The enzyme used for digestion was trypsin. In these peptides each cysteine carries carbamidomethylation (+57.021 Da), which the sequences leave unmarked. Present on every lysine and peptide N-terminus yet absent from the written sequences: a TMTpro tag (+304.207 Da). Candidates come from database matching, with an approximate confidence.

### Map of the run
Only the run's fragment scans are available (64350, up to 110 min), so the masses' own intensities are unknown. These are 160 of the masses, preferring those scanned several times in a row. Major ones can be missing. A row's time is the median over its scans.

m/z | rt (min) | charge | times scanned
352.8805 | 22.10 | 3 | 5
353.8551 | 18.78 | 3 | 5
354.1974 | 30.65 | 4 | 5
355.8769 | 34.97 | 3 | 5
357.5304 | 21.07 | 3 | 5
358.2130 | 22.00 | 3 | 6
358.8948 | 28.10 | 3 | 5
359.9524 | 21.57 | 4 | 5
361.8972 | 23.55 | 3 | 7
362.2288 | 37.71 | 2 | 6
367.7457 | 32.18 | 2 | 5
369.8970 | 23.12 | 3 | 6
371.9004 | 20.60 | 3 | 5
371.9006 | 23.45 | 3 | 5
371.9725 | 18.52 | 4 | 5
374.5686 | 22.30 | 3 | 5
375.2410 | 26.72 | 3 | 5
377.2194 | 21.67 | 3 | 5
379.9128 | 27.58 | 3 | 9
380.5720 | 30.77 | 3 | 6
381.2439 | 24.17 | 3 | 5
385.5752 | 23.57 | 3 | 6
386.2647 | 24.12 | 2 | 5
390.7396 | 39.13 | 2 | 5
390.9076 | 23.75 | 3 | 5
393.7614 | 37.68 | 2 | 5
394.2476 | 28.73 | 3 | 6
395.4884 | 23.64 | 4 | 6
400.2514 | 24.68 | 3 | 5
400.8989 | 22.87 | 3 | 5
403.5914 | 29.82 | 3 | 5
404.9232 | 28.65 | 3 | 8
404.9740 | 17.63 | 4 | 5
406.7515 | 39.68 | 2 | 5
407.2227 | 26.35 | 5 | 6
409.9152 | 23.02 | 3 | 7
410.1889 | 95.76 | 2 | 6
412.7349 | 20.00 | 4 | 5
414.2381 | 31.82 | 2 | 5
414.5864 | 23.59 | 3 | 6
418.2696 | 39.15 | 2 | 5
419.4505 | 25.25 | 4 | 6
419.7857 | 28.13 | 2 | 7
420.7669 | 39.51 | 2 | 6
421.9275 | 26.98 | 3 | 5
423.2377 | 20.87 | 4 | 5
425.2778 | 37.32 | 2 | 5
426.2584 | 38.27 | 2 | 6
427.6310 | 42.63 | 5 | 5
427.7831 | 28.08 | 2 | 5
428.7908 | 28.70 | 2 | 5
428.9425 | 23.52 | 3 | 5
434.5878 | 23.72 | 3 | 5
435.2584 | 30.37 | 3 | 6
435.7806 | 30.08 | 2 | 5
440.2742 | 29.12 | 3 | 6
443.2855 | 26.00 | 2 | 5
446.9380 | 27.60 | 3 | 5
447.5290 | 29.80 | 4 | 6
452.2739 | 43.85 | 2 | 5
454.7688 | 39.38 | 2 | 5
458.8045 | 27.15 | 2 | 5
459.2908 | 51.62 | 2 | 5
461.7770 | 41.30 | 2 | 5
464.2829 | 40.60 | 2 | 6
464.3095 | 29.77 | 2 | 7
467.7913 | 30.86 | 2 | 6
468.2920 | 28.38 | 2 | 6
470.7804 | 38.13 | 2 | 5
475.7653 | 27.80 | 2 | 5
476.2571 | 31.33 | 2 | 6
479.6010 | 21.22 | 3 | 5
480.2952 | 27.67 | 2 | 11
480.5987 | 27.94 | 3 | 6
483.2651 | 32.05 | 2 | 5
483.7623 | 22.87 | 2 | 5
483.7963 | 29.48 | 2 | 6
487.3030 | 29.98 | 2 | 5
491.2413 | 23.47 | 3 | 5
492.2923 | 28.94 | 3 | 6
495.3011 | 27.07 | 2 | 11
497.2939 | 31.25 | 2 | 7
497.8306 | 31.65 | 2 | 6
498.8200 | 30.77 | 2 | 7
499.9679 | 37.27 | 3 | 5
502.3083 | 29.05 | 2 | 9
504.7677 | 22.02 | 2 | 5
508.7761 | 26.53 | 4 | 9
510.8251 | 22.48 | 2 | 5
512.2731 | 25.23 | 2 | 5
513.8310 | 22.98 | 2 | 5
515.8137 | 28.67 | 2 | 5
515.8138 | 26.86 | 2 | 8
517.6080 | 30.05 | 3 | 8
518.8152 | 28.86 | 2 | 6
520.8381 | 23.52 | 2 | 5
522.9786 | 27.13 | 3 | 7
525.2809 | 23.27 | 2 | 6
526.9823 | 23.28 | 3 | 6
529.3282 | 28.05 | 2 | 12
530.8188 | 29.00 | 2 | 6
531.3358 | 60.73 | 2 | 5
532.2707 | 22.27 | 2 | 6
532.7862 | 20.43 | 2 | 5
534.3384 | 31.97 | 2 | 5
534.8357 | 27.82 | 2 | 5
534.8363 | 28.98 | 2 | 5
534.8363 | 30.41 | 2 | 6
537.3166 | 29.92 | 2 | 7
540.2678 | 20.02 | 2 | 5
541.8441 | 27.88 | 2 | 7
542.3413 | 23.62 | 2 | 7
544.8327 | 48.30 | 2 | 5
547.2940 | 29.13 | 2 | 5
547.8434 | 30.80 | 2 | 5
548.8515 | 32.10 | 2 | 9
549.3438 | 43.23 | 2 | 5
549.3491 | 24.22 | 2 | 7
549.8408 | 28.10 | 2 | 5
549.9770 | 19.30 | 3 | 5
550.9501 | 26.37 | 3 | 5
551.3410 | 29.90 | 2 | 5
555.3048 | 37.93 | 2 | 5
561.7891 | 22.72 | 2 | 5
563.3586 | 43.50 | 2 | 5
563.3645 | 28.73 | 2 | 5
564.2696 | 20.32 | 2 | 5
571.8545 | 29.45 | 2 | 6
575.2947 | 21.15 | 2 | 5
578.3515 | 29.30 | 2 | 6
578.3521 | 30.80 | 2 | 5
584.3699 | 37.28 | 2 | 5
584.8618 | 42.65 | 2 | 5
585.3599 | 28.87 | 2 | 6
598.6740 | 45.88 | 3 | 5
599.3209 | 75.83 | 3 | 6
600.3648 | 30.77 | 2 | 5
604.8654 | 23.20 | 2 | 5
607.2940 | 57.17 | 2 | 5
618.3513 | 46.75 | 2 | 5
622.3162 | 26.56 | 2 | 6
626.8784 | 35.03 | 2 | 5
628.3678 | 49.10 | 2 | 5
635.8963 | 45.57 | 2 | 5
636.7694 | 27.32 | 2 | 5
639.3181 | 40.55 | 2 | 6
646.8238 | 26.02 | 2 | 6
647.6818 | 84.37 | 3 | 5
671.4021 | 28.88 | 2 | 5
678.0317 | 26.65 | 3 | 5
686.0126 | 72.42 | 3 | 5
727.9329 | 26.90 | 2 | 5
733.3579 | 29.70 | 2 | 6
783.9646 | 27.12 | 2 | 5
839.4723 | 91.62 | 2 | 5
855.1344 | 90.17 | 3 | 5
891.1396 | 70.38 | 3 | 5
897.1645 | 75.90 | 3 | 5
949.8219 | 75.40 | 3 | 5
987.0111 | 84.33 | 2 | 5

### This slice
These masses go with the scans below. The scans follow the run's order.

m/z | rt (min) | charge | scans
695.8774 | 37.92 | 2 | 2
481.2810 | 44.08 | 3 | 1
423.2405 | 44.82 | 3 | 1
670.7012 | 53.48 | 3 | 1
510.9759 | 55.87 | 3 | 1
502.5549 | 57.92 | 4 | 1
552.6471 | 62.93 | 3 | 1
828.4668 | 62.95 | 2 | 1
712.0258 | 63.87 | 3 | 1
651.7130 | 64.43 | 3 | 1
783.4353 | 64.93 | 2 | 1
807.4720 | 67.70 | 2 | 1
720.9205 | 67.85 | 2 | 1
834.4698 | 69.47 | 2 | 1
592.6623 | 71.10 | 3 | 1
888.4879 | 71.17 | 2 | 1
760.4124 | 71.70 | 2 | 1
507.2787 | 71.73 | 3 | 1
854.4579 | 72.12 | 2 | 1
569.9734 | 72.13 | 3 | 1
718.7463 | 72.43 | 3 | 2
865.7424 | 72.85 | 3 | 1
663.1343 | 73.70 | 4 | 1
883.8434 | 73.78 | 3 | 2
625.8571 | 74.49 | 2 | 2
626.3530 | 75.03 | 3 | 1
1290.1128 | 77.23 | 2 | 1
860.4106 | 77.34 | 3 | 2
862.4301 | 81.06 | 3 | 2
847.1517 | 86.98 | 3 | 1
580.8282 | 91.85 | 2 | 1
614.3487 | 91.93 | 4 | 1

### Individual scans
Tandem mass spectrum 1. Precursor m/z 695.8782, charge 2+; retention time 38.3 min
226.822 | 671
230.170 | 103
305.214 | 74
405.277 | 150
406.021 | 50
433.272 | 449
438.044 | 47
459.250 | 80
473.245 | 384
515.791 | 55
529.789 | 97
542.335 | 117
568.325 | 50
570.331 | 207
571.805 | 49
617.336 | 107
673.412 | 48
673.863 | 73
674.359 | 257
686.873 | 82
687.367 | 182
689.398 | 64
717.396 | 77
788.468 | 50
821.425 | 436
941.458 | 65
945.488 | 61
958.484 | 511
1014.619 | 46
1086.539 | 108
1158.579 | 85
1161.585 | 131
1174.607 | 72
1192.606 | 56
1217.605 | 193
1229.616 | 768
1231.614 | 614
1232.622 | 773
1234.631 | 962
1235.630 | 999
Ion assignments: y6 (617.336), y7 (674.359), y8 (821.425), y9 (958.484), b1 (433.272), b2 (570.331), b3 (717.396), b6 (945.488), b6++ (473.245), b7++ (529.789), y9-NH3 (941.458), b8-NH3++ (571.805), a1 (405.277), a2 (542.335), a3 (689.398), prec-H2O++ (686.873), prec-NH3++ (687.367), tag ion (305.214)
Matches:
* QHFGGNLTGR (very high)

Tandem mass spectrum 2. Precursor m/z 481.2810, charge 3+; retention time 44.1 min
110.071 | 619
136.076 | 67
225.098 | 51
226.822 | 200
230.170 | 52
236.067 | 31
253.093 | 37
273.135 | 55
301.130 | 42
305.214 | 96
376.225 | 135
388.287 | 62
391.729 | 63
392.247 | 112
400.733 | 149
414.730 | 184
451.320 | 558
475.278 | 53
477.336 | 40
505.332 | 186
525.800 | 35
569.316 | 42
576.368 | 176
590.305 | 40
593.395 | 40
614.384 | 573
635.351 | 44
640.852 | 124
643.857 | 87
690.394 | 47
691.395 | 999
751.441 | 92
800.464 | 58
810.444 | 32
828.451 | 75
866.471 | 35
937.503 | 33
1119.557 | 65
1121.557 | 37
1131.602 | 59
Ion assignments: y1 (451.320), y2 (614.384), y3 (751.441), y3++ (376.225), y4 (866.471), y5 (937.503), y6++ (525.800), b1 (392.247), b2 (505.332), b3 (576.368), b4 (691.395), b5 (828.451), b5++ (414.730), b5-H2O (810.444), a2 (477.336), a5 (800.464), prec-H2O+++ (475.278), int. DH-CO (225.098), int. DH (253.093), int. HY-CO (273.135), int. HY (301.130), imm H (110.071), imm Y (136.076), tag ion (305.214)
Matches:
* SLADHYK (very high)

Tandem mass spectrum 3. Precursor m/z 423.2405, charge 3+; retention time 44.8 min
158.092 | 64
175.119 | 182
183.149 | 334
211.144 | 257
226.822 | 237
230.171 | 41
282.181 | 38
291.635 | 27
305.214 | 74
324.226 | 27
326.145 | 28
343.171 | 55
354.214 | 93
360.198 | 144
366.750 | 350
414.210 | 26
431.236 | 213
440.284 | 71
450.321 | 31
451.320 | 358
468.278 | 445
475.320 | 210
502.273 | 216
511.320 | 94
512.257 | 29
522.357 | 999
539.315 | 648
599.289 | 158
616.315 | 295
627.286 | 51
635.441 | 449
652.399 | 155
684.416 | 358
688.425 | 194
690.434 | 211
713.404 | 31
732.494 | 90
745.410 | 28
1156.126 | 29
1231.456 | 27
Ion assignments: y1 (175.119), y3 (360.198), y4 (431.236), y5 (502.273), y6 (616.315), b1 (468.278), b2 (539.315), b3 (652.399), y1-NH3 (158.092), y3-NH3 (343.171), y4-NH3 (414.210), y6-NH3 (599.289), a1 (440.284), a2 (511.320), tag ion (305.214)
Matches:
* YALNAANAR (very high)

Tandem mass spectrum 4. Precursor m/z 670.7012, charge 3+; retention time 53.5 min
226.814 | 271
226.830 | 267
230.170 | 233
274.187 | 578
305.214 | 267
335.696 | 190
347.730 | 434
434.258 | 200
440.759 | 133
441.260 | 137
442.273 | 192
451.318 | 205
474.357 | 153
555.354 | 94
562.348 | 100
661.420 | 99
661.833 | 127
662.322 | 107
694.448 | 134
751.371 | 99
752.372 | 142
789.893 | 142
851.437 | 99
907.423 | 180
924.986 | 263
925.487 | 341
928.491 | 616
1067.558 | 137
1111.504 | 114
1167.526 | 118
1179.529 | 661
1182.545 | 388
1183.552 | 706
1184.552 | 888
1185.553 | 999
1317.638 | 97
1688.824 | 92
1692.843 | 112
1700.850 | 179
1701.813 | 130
Ion assignments: y1 (451.318), y3 (694.448), y3++ (347.730), y5++ (440.759), b1 (442.273), b2 (555.354), b3++ (335.696), tag ion (305.214), y5++ 13C (441.260)
Matches:
* HLDLMTDADSRK (high)

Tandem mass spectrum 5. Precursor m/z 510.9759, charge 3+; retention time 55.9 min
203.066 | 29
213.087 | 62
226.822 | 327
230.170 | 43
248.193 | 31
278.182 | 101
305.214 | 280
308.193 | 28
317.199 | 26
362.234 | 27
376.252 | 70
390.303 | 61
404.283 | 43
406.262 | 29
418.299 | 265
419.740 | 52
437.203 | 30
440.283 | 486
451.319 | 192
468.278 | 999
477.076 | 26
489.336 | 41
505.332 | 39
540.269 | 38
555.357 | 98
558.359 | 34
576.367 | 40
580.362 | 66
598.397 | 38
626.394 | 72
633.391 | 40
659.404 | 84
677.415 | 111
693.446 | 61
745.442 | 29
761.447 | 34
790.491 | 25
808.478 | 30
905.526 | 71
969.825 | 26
Ion assignments: y1 (451.319), y2 (580.362), y3 (693.446), y4 (808.478), y5 (905.526), b1 (418.299), b2 (555.357), b2++ (278.182), b3 (626.394), b5++ (419.740), a1 (390.303), a3 (598.397), tag ion (305.214)
Matches:
* IHAPDLEK (very high)

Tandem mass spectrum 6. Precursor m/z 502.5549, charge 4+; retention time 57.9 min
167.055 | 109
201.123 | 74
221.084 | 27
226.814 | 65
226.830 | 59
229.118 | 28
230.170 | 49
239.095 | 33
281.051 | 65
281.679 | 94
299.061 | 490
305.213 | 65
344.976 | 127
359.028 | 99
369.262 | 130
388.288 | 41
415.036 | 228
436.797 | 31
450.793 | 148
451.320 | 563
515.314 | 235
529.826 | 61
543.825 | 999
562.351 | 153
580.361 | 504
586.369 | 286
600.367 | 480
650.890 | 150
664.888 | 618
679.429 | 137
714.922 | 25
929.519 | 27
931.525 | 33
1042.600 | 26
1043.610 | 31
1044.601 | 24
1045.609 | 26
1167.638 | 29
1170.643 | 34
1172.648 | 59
Ion assignments: y1 (451.320), y2 (580.361), y3 (679.429), b1++ (369.262), b2++ (450.793), b3++ (515.314), b4++ (543.825), b5++ (600.367), b6++ (664.888), y2-H2O (562.351), y2-H2O++ (281.679), int. EV-CO (201.123), int. EV (229.118), tag ion (305.213)
Matches:
* KYEGLEVEK (very high)

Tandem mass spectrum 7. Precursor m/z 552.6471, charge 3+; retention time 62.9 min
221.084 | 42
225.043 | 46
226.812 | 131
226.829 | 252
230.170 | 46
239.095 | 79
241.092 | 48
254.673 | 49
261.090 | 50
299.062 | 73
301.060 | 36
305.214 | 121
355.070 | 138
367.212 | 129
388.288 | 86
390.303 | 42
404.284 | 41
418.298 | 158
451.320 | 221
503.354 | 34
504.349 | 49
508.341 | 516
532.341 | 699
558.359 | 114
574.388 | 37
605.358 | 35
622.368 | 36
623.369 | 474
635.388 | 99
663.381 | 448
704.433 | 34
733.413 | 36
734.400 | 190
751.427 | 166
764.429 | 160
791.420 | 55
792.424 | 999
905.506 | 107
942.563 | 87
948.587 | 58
Ion assignments: y1 (451.320), y2 (508.341), y2++ (254.673), y3 (623.369), y4 (751.427), b1 (418.298), b2 (532.341), b3 (663.381), b4 (792.424), b5 (905.506), y3-H2O (605.358), y4-H2O (733.413), y4-NH3 (734.400), y4-H2O++ (367.212), a1 (390.303), a2 (504.349), a3 (635.388), a4 (764.429), int. ME (261.090), tag ion (305.214)
Matches:
* LNMEIQDGK (very high)

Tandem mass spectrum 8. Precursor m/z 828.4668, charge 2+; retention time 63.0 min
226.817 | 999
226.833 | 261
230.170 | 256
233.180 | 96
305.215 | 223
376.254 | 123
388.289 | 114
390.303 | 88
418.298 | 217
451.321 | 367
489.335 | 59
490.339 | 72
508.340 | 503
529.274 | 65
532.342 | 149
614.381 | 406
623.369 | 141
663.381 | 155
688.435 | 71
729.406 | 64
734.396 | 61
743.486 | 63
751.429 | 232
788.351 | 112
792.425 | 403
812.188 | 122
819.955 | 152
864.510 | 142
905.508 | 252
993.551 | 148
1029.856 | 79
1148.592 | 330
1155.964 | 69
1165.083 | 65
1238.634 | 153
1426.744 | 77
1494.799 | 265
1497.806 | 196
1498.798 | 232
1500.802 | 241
Same neutral mass as scan 7, in a different charge state and at about the same time. The peaks in common include scan 7's b2, b3, b4, b5, y1, y2, y3 and y4.
Ion assignments: y1 (451.321), y2 (508.340), y3 (623.369), y4 (751.429), y5 (864.510), y6 (993.551), y8 (1238.634), b1 (418.298), b2 (532.342), b3 (663.381), b4 (792.425), b5 (905.508), b7 (1148.592), y4-NH3 (734.396), a1 (390.303), prec-NH3++ (819.955), tag ion (305.215)
Matches:
* LNMEIQDGK (very high)

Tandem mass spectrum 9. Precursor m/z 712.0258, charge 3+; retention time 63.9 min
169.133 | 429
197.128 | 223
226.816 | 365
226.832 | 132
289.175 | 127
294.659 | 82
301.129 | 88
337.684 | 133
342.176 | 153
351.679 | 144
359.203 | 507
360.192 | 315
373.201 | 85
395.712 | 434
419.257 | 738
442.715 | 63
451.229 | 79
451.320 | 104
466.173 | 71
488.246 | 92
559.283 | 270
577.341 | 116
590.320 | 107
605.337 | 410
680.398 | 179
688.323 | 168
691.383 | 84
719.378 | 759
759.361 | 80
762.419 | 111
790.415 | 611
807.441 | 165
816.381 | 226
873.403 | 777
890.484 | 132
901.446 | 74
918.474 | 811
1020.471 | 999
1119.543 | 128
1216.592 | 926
Ion assignments: y3 (359.203), y4 (488.246), y5 (559.283), y6 (688.323), y7 (759.361), y8 (816.381), y9 (873.403), y10 (1020.471), y11 (1119.543), y12 (1216.592), b1 (419.257), b2 (605.337), b3 (719.378), b4 (790.415), b5 (918.474), y3-NH3 (342.176), b5-NH3 (901.446), a2 (577.341), a3 (691.383), a4 (762.419), a5 (890.484), int. PV-CO (169.133), int. PV (197.128), int. WN (301.129)
Matches:
* NWNAQPVFGGAEAEPSR (very high)

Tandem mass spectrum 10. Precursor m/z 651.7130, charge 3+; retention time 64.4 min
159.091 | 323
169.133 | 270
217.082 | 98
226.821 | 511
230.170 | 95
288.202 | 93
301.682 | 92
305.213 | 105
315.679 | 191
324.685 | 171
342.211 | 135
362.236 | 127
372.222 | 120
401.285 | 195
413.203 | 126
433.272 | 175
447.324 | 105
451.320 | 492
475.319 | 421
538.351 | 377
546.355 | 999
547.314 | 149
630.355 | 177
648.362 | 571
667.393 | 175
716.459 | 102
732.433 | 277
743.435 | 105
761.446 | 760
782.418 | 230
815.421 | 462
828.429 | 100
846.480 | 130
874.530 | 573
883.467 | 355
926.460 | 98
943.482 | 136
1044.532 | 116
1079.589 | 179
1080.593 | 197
Ion assignments: y1 (451.320), y2 (538.351), y3 (667.393), y4 (782.418), y5 (883.467), y7 (1079.589), b1 (433.272), b2 (547.314), b3 (648.362), b4 (761.446), b5 (874.530), b3-H2O (630.355), b4-H2O (743.435), int. TD (217.082), int. PVTD (413.203), tag ion (305.213), y7 13C (1080.593)
Matches:
* QNTLLPVTDESK (high)

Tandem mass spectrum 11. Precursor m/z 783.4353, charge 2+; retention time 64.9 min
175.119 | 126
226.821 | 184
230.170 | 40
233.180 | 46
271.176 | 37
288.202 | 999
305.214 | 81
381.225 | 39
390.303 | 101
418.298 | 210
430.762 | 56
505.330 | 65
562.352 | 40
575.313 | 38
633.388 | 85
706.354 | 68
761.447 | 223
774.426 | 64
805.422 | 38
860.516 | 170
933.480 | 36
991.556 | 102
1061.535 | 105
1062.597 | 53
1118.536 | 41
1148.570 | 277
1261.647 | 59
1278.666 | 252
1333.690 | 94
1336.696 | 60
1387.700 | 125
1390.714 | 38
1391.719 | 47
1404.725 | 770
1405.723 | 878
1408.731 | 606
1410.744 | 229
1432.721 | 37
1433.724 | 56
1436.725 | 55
Ion assignments: y1 (175.119), y2 (288.202), y5 (575.313), y6 (706.354), y7 (805.422), y8 (933.480), y10 (1061.535), y11 (1148.570), b1 (418.298), b2 (505.330), b3 (562.352), b4 (633.388), b5 (761.447), b6 (860.516), b7 (991.556), b8 (1062.597), b10 (1278.666), y2-NH3 (271.176), b10-NH3 (1261.647), a1 (390.303), prec-H2O++ (774.426), tag ion (305.214)
Matches:
* LSGAQVMATDLR (very high)

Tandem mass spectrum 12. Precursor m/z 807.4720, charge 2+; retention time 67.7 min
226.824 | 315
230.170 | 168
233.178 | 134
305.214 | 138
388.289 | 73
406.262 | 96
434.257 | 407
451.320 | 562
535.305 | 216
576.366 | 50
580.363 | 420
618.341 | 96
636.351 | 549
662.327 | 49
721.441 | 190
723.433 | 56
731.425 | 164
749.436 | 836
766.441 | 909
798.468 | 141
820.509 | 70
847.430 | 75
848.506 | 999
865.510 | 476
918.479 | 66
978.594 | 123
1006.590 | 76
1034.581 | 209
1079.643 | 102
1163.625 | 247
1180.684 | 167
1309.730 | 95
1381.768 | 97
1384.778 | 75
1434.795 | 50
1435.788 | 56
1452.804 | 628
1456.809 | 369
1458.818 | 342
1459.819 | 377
Ion assignments: y1 (451.320), y2 (580.363), y3 (766.441), y4 (865.510), y5 (978.594), y6 (1079.643), y7 (1180.684), b1 (434.257), b2 (535.305), b3 (636.351), b4 (749.436), b5 (848.506), b6 (1034.581), b7 (1163.625), b3-H2O (618.341), b4-H2O (731.425), a1 (406.262), a4 (721.441), a5 (820.509), a6 (1006.590), prec-H2O++ (798.468), tag ion (305.214)
Matches:
* ETTIVWEK (very high)

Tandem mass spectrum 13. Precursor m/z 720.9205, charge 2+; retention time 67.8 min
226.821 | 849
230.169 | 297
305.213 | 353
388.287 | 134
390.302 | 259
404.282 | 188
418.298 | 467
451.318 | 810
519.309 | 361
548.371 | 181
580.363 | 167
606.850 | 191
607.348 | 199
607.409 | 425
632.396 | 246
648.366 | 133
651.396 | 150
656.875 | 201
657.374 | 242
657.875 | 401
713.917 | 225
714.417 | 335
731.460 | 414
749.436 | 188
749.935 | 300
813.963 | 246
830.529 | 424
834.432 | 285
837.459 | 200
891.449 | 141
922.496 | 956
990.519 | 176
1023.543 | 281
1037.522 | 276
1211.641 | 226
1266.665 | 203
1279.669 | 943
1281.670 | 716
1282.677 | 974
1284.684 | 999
Ion assignments: y1 (451.318), y3 (607.409), y5 (837.459), y6 (1023.543), b1 (418.298), b4 (834.432), b5 (891.449), b6 (990.519), a1 (390.302), tag ion (305.213)
Matches:
* IWDDGVK (very high)

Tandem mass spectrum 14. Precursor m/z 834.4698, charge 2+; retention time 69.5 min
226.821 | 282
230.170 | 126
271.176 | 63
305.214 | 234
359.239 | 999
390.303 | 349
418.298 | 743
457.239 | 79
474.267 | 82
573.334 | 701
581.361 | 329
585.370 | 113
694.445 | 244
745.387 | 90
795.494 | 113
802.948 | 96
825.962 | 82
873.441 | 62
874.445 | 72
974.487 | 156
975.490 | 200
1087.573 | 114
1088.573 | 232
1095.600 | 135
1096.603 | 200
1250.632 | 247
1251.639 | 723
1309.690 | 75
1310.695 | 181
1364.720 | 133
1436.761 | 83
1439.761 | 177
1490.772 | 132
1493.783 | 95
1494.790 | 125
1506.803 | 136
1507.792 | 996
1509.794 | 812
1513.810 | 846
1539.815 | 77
Ion assignments: y3 (359.239), y4 (474.267), y5 (573.334), y7 (745.387), y8 (873.441), y9 (974.487), y10 (1087.573), y11 (1250.632), b1 (418.298), b2 (581.361), b3 (694.445), b4 (795.494), b7 (1095.600), b9 (1309.690), y2-NH3 (271.176), y4-NH3 (457.239), a1 (390.303), prec-NH3++ (825.962), tag ion (305.214)
Matches:
* IYLTQGDVDAIR (very high)

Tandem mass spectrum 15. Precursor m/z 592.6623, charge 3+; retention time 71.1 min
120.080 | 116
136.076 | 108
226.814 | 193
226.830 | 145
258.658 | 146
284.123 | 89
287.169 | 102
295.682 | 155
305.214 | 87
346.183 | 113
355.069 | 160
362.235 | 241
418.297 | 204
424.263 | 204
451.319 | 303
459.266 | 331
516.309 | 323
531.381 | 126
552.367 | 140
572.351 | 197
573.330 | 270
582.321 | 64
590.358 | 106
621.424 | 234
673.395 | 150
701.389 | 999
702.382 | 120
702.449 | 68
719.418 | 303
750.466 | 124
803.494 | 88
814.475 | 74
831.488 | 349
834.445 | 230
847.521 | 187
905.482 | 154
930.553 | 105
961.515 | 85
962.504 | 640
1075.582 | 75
Ion assignments: y3 (346.183), y4 (459.266), y5 (572.351), y6 (719.418), y7 (834.445), y8 (905.482), y9 (962.504), y10 (1075.582), b1 (362.235), b3 (516.309), b4 (573.330), b5 (701.389), b6 (814.475), a5 (673.395), imm F (120.080), tag ion (305.214)
Matches:
* GPGGQIGADFIINGR (very high)

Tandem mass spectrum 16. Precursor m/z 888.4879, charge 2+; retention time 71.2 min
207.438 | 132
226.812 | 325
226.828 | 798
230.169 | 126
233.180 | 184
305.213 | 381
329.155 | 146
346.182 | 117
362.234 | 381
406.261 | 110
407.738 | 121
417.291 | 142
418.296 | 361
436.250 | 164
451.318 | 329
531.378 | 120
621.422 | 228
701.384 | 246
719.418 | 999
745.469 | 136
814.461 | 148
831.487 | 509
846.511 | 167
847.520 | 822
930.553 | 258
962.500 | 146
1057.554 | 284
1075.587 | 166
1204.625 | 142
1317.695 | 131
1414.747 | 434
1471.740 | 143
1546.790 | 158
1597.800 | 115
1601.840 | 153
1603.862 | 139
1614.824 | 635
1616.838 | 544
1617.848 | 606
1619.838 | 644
The same neutral mass as scan 15, in a different charge state and at about the same time. Recurring here: that scan's b1, b5, b6, y3, y6, y9 and y10.
Ion assignments: y3 (346.182), y6 (719.418), y9 (962.500), y10 (1075.587), y14 (1414.747), b1 (362.234), b5 (701.384), b6 (814.461), b9 (1057.554), b10 (1204.625), b11 (1317.695), b14 (1601.840), y3-NH3 (329.155), tag ion (305.213)
Matches:
* GPGGQIGADFIINGR (very high)

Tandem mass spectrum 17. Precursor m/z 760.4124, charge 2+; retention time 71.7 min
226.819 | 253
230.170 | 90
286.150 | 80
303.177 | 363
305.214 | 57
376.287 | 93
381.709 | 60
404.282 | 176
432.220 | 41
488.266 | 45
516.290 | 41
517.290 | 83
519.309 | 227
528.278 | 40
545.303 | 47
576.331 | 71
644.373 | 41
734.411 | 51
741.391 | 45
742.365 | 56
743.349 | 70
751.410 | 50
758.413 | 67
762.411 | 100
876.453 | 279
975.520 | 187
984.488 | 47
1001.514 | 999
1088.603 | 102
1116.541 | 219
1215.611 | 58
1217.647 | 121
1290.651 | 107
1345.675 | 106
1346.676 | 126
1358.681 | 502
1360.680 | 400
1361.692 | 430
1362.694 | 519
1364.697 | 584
Ion assignments: y2 (303.177), y3 (432.220), y4 (545.303), y5 (644.373), y6 (758.413), y8 (1001.514), y9 (1116.541), b1 (404.282), b2 (519.309), b3 (576.331), b4 (762.411), b5 (876.453), b6 (975.520), b7 (1088.603), b8 (1217.647), y2-NH3 (286.150), y4-NH3 (528.278), y6-NH3 (741.391), y8-NH3 (984.488), a1 (376.287), a4 (734.411), prec-H2O++ (751.410), tag ion (305.214)
Matches:
* VDGWNVLEQR (very high)

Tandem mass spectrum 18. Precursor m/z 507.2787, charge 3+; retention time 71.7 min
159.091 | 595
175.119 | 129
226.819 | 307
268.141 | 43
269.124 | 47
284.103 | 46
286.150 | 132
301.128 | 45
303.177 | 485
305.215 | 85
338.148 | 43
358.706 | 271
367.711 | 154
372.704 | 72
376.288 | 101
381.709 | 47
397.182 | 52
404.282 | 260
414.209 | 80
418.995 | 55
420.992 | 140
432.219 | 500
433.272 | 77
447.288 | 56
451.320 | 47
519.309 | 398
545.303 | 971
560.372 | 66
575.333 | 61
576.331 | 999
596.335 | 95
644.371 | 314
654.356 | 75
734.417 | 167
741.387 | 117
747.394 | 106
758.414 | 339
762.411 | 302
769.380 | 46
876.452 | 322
Same neutral mass as scan 17, in a different charge state and at about the same time. The peaks in common include scan 17's b3, b4, b5, y2, y3, y4, y5 and y6.
Ion assignments: y1 (175.119), y2 (303.177), y3 (432.219), y4 (545.303), y5 (644.371), y6 (758.414), b1 (404.282), b2 (519.309), b3 (576.331), b4 (762.411), b5 (876.452), y2-NH3 (286.150), y3-H2O (414.209), y6-NH3 (741.387), a1 (376.288), a4 (734.417), int. WN (301.128), imm W (159.091), tag ion (305.215)
Matches:
* VDGWNVLEQR (very high)

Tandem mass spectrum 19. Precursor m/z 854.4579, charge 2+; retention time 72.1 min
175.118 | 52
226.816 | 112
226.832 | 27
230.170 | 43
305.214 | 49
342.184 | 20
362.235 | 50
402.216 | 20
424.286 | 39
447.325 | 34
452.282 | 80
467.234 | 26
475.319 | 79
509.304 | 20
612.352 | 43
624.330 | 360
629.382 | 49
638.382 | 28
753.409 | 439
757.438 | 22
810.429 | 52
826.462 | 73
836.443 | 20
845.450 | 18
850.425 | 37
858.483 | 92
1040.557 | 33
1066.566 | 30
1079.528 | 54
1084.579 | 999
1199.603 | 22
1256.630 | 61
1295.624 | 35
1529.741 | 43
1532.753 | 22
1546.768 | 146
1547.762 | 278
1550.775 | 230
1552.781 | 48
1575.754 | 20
Ion assignments: y1 (175.118), y5 (629.382), y6 (757.438), y7 (858.483), y9 (1084.579), y10 (1199.603), y11 (1256.630), b1 (452.282), b2 (509.304), b3 (624.330), b5 (850.425), b7 (1079.528), y3-NH3 (402.216), y5-NH3 (612.352), y9-H2O (1066.566), a1 (424.286), prec-H2O++ (845.450), int. PIM (342.184), tag ion (305.214)
Matches:
* FGDPETQPIMLR (very high)

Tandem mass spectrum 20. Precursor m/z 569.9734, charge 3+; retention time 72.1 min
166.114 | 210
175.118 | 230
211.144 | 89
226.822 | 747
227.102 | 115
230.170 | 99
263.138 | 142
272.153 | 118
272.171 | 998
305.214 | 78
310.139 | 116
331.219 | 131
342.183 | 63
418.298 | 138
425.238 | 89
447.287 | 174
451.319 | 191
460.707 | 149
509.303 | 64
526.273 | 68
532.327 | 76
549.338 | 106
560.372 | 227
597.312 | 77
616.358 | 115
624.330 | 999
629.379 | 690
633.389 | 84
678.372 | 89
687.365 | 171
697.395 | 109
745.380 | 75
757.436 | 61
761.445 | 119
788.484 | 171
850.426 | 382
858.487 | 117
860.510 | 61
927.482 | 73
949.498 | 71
Same neutral mass as scan 19, in a different charge state and at about the same time. Recurring here: that scan's b2, b3, b5, y1, y5, y6 and y7.
Ion assignments: y1 (175.118), y4 (532.327), y5 (629.379), y6 (757.436), y7 (858.487), b2 (509.303), b3 (624.330), b5 (850.426), int. PIM (342.183), tag ion (305.214)
Matches:
* FGDPETQPIMLR (very high)

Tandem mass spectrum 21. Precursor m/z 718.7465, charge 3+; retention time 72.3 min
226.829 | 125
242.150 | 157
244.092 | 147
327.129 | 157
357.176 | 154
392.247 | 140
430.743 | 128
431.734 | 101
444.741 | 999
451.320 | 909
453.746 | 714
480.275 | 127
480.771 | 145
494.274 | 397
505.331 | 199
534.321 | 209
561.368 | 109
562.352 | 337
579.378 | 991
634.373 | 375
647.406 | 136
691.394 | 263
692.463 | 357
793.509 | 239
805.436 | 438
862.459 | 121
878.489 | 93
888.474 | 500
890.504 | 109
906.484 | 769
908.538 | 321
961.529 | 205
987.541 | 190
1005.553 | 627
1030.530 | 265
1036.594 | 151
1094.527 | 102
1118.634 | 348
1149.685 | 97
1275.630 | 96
Ion assignments: y1 (451.320), y2 (579.378), y3 (692.463), y4 (793.509), y5 (908.538), y6 (1036.594), y7 (1149.685), b1 (392.247), b2 (505.331), b3 (634.373), b4 (691.394), b5 (805.436), b6 (906.484), b7 (1005.553), b8 (1118.634), y2-H2O (561.368), y2-NH3 (562.352), b6-H2O (888.474), b7-H2O (987.541), a6 (878.489), int. LQ (242.150), int. QD (244.092), int. LQD (357.176)
Matches:
* SLEGNTVLQDTLQK (very high)

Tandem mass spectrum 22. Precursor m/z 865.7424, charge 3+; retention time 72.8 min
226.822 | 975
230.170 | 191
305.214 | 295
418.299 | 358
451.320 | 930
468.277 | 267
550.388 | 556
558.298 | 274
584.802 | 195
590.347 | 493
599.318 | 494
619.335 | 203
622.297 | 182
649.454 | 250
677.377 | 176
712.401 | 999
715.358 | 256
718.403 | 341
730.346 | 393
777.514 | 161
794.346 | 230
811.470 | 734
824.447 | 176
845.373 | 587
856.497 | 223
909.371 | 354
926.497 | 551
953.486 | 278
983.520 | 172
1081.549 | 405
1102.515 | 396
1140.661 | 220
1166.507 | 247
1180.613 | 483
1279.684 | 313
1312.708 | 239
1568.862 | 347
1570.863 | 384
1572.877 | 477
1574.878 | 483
Ion assignments: y6 (622.297), y8 (794.346), y9 (909.371), y12 (1166.507), b1 (468.277), b2 (599.318), b3 (712.401), b4 (811.470), b5 (926.497), b6 (983.520), y6-CH4SO (558.298), y8-CH4SO (730.346), y9-CH4SO (845.373), y12-CH4SO (1102.515), tag ion (305.214)
Matches:
* YMLVDGQGNFGSIDGDSAAAM(ox)R (high)
Probable second peptide in the scan: LGDSFEQVVK, charge 2, m/z 865.50; its peaks: y1 (451.320), y2 (550.388), b3 (590.347), y3 (649.454), b4 (677.377), y4 (777.514), b5 (824.447), b6 (953.486), b7 (1081.549), y7 (1140.661), b8 (1180.613), b9 (1279.684), y9 (1312.708)

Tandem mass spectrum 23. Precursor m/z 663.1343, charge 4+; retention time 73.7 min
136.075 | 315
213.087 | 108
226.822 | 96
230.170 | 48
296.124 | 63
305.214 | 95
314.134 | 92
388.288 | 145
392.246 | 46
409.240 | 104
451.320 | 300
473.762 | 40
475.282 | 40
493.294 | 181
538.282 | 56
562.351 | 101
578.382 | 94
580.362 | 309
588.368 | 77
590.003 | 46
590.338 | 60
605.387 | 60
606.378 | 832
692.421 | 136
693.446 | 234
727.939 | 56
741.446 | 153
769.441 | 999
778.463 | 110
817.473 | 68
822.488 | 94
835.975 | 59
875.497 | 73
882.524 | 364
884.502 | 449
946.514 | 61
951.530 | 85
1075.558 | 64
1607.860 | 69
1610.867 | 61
Ion assignments: y1 (451.320), y2 (580.362), y3 (693.446), y4 (822.488), y5 (951.530), y6++ (692.421), y7++ (727.939), y8++ (778.463), y9++ (835.975), y10++ (884.502), y10+++ (590.003), b1 (392.246), b2 (493.294), b3 (606.378), b4 (769.441), b5 (882.524), y2-H2O (562.351), y10-H2O++ (875.497), b2-H2O (475.282), b3-H2O (588.368), a3 (578.382), a4 (741.446), int. PD (213.087), int. PDT-H2O (296.124), int. PDT (314.134), int. PDTAK (817.473), int. PDTAKE (946.514), imm Y (136.075), tag ion (305.214), y10+++ 13C (590.338)
Matches:
* STLYLPDTAKEELEK (very high)

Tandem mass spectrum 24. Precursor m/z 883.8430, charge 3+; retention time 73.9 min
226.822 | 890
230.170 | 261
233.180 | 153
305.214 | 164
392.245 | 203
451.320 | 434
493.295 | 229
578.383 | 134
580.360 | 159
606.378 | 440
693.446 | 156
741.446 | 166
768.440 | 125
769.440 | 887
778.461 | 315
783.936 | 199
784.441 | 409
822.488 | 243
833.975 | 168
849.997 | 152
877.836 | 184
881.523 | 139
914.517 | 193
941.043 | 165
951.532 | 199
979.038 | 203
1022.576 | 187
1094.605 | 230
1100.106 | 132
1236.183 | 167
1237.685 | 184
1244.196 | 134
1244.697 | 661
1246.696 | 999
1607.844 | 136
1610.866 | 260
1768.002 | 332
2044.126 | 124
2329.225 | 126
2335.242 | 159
The same neutral mass as scan 23, at another charge and at about the same time. The peaks in common include that scan's b3, b4, y1, y2, y3, y4, y5 and y8++.
Ion assignments: y1 (451.320), y2 (580.360), y3 (693.446), y4 (822.488), y5 (951.532), y8++ (778.461), y10 (1768.002), y11++ (941.043), y12 (2044.126), y12++ (1022.576), b1 (392.245), b2 (493.295), b3 (606.378), b4 (769.440), b7 (1094.605), b10++ (849.997), b11++ (914.517), b12++ (979.038), b14++ (1100.106), a3 (578.383), a4 (741.446), prec-H2O+++ (877.836), tag ion (305.214)
Matches:
* STLYLPDTAKEELEK (very high)

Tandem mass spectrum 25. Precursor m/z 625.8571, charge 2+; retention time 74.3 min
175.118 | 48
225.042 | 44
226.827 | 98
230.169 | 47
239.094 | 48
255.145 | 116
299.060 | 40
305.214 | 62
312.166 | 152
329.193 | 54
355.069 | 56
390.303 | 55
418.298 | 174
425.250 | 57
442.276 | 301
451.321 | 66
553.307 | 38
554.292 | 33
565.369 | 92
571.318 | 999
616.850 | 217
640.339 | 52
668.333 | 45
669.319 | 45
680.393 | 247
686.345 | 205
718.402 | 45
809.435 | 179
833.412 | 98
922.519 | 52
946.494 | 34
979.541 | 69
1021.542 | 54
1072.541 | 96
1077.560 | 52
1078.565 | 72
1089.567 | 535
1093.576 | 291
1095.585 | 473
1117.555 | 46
Ion assignments: -
Matches: unassigned

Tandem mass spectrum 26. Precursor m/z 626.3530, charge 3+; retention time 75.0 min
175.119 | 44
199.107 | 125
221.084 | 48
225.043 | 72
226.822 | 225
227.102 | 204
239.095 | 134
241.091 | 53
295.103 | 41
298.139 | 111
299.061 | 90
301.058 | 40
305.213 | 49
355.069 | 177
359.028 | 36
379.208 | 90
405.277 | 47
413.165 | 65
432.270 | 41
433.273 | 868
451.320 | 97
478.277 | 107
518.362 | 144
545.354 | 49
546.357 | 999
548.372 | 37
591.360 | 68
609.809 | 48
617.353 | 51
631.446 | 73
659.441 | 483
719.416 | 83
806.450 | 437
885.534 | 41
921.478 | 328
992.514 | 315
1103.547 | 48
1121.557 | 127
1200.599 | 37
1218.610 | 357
Ion assignments: y1 (175.119), y3 (379.208), y4 (478.277), y5 (591.360), y6 (719.416), y7 (806.450), y8 (921.478), y9 (992.514), y10 (1121.557), y11 (1218.610), y11++ (609.809), b1 (433.273), b2 (546.357), b3 (659.441), b5 (885.534), y10-H2O (1103.547), y11-H2O (1200.599), a1 (405.277), a2 (518.362), a3 (631.446), int. PE-CO (199.107), int. PE (227.102), int. PEA (298.139), int. PEAN(deam) (413.165), tag ion (305.213)
Matches:
* QILPEAN(deam)SQIVGFR (very high)

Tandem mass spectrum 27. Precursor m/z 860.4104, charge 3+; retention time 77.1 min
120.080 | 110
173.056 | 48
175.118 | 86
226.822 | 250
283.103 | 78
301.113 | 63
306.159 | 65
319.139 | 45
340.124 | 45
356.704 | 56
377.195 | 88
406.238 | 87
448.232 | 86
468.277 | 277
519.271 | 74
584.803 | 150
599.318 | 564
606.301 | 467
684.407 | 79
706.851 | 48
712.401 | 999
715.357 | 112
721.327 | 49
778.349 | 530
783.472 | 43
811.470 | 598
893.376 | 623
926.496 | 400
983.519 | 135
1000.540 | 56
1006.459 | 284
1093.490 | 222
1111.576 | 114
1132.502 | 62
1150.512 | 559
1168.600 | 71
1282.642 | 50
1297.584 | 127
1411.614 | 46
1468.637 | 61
Relative to scan 22, this peptide measures about 16.00 Da lighter. Recurring here: that scan's b1, b2, b3, b4, b5 and b6. Moved by the same mass: scan 22's y6 to 606.301, y8 to 778.349, y9 to 893.376, y12 to 1150.512.
Ion assignments: y1 (175.118), y2 (306.159), y3 (377.195), y4 (448.232), y5 (519.271), y6 (606.301), y7 (721.327), y8 (778.349), y9 (893.376), y10 (1006.459), y11 (1093.490), y12 (1150.512), y13 (1297.584), y14 (1411.614), y15 (1468.637), b1 (468.277), b2 (599.318), b3 (712.401), b4 (811.470), b5 (926.496), b6 (983.519), b7 (1111.576), b8 (1168.600), b9 (1282.642), y12-H2O (1132.502), a3 (684.407), a4 (783.472), int. DG (173.056), int. DGQ (301.113), int. GNF (319.139), imm F (120.080)
Matches:
* YMLVDGQGNFGSIDGDSAAAMR (very high)

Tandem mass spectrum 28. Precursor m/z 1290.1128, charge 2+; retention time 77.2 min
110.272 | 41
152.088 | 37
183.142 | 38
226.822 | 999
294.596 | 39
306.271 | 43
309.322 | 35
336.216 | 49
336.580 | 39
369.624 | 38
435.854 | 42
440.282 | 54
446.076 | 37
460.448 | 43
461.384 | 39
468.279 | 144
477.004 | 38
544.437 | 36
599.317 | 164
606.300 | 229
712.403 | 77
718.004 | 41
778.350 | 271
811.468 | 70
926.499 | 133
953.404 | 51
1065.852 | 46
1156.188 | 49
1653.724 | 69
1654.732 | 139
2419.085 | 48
The same neutral mass as scan 27, in a different charge state and at about the same time. Shared peaks include that scan's b1, b2, b3, b4, b5, y6 and y8.
Ion assignments: y6 (606.300), y8 (778.350), y17 (1653.724), b1 (468.279), b2 (599.317), b3 (712.403), b4 (811.468), b5 (926.499), a1 (440.282)
Matches:
* YMLVDGQGNFGSIDGDSAAAMR (high)

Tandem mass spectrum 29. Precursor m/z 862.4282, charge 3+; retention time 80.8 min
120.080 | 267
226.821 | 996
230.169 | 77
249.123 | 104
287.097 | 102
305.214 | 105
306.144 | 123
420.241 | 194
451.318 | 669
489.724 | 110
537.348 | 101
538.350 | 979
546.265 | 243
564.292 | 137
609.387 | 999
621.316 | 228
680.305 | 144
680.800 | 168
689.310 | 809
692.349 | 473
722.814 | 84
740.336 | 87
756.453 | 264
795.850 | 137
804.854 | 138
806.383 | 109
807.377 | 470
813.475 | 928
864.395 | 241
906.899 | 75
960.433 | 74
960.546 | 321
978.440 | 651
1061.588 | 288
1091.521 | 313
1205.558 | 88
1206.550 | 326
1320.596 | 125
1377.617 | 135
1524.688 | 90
Ion assignments: y1 (451.318), y2 (538.350), y3 (609.387), y4 (756.453), y5 (813.475), y6 (960.546), y7 (1061.588), b1 (420.241), b3 (564.292), b4 (621.316), b5 (692.349), b6 (807.377), b7 (864.395), b8 (978.440), b9 (1091.521), b10 (1206.550), b11 (1320.596), b12 (1377.617), b13 (1524.688), b8-H2O (960.433), int. FT (249.123), int. DGN (287.097), int. GFT (306.144), imm F (120.080), tag ion (305.214)
Matches:
* N(deam)GSGADGNLDNGFTFGFASK (very high)

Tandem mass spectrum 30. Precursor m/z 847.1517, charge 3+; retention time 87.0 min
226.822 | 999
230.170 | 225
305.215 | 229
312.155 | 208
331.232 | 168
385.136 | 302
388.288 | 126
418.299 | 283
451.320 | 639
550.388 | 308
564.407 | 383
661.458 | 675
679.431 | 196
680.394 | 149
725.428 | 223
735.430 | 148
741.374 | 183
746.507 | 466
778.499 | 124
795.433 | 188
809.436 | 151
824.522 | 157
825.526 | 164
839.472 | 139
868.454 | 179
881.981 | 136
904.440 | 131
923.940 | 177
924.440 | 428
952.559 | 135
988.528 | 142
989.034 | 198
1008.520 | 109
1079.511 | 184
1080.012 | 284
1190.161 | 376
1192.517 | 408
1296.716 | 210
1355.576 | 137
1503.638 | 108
Ion assignments: y1 (451.320), y2 (564.407), y3 (679.431), y4 (778.499), b1 (418.299), b3 (680.394), b4 (809.436), b7++ (735.430), b11++ (988.528), tag ion (305.215), b11++ 13C (989.034)
Matches:
* LFDEIKDYEVDLK (very high)

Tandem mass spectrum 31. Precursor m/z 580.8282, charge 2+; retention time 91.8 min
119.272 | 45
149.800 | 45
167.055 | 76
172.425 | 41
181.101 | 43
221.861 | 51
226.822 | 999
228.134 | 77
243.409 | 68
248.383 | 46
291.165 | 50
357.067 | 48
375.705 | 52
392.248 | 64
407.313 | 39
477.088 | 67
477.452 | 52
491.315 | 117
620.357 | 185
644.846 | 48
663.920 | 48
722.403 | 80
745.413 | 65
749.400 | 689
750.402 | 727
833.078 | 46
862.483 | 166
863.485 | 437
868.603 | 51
Ion assignments: -
Matches: no reliable match

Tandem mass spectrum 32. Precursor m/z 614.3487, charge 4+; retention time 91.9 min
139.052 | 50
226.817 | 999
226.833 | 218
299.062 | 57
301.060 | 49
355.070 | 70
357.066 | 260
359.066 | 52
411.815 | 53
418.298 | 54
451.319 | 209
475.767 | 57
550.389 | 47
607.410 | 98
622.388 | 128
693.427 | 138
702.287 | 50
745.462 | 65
Ion assignments: y1 (451.319), y2 (550.389), y3 (607.410), b1 (418.298), b3 (622.388), b4 (693.427)
Matches:
* IFGAQEVQDIEAELGVK (high)

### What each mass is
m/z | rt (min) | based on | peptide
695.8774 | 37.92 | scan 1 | QHFGGNLTGR
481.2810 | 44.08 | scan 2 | SLADHYK
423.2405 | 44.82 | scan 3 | YALNAANAR
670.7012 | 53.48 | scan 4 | HLDLMTDADSRK
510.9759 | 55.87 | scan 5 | IHAPDLEK
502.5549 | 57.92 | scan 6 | KYEGLEVEK
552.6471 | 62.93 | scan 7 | LNMEIQDGK
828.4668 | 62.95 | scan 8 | LNMEIQDGK
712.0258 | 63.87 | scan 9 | NWNAQPVFGGAEAEPSR
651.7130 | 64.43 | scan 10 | QNTLLPVTDESK
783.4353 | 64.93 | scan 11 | LSGAQVMATDLR
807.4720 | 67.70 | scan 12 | ETTIVWEK
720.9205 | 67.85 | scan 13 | IWDDGVK
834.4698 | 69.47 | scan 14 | IYLTQGDVDAIR
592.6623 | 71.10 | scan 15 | GPGGQIGADFIINGR
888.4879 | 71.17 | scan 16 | GPGGQIGADFIINGR
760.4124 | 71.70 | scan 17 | VDGWNVLEQR
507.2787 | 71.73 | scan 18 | VDGWNVLEQR
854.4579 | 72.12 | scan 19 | FGDPETQPIMLR
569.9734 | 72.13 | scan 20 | FGDPETQPIMLR
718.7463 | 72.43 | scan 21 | SLEGNTVLQDTLQK
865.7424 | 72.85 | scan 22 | YMLVDGQGNFGSIDGDSAAAM(ox)R
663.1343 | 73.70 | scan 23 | STLYLPDTAKEELEK
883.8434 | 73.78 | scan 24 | STLYLPDTAKEELEK
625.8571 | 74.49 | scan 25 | unlabelled
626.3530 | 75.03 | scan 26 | QILPEAN(deam)SQIVGFR
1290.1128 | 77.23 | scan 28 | YMLVDGQGNFGSIDGDSAAAMR
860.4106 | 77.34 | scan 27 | YMLVDGQGNFGSIDGDSAAAMR
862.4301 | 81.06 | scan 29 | N(deam)GSGADGNLDNGFTFGFASK
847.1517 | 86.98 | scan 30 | LFDEIKDYEVDLK
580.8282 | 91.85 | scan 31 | unlabelled
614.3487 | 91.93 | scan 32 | IFGAQEVQDIEAELGVK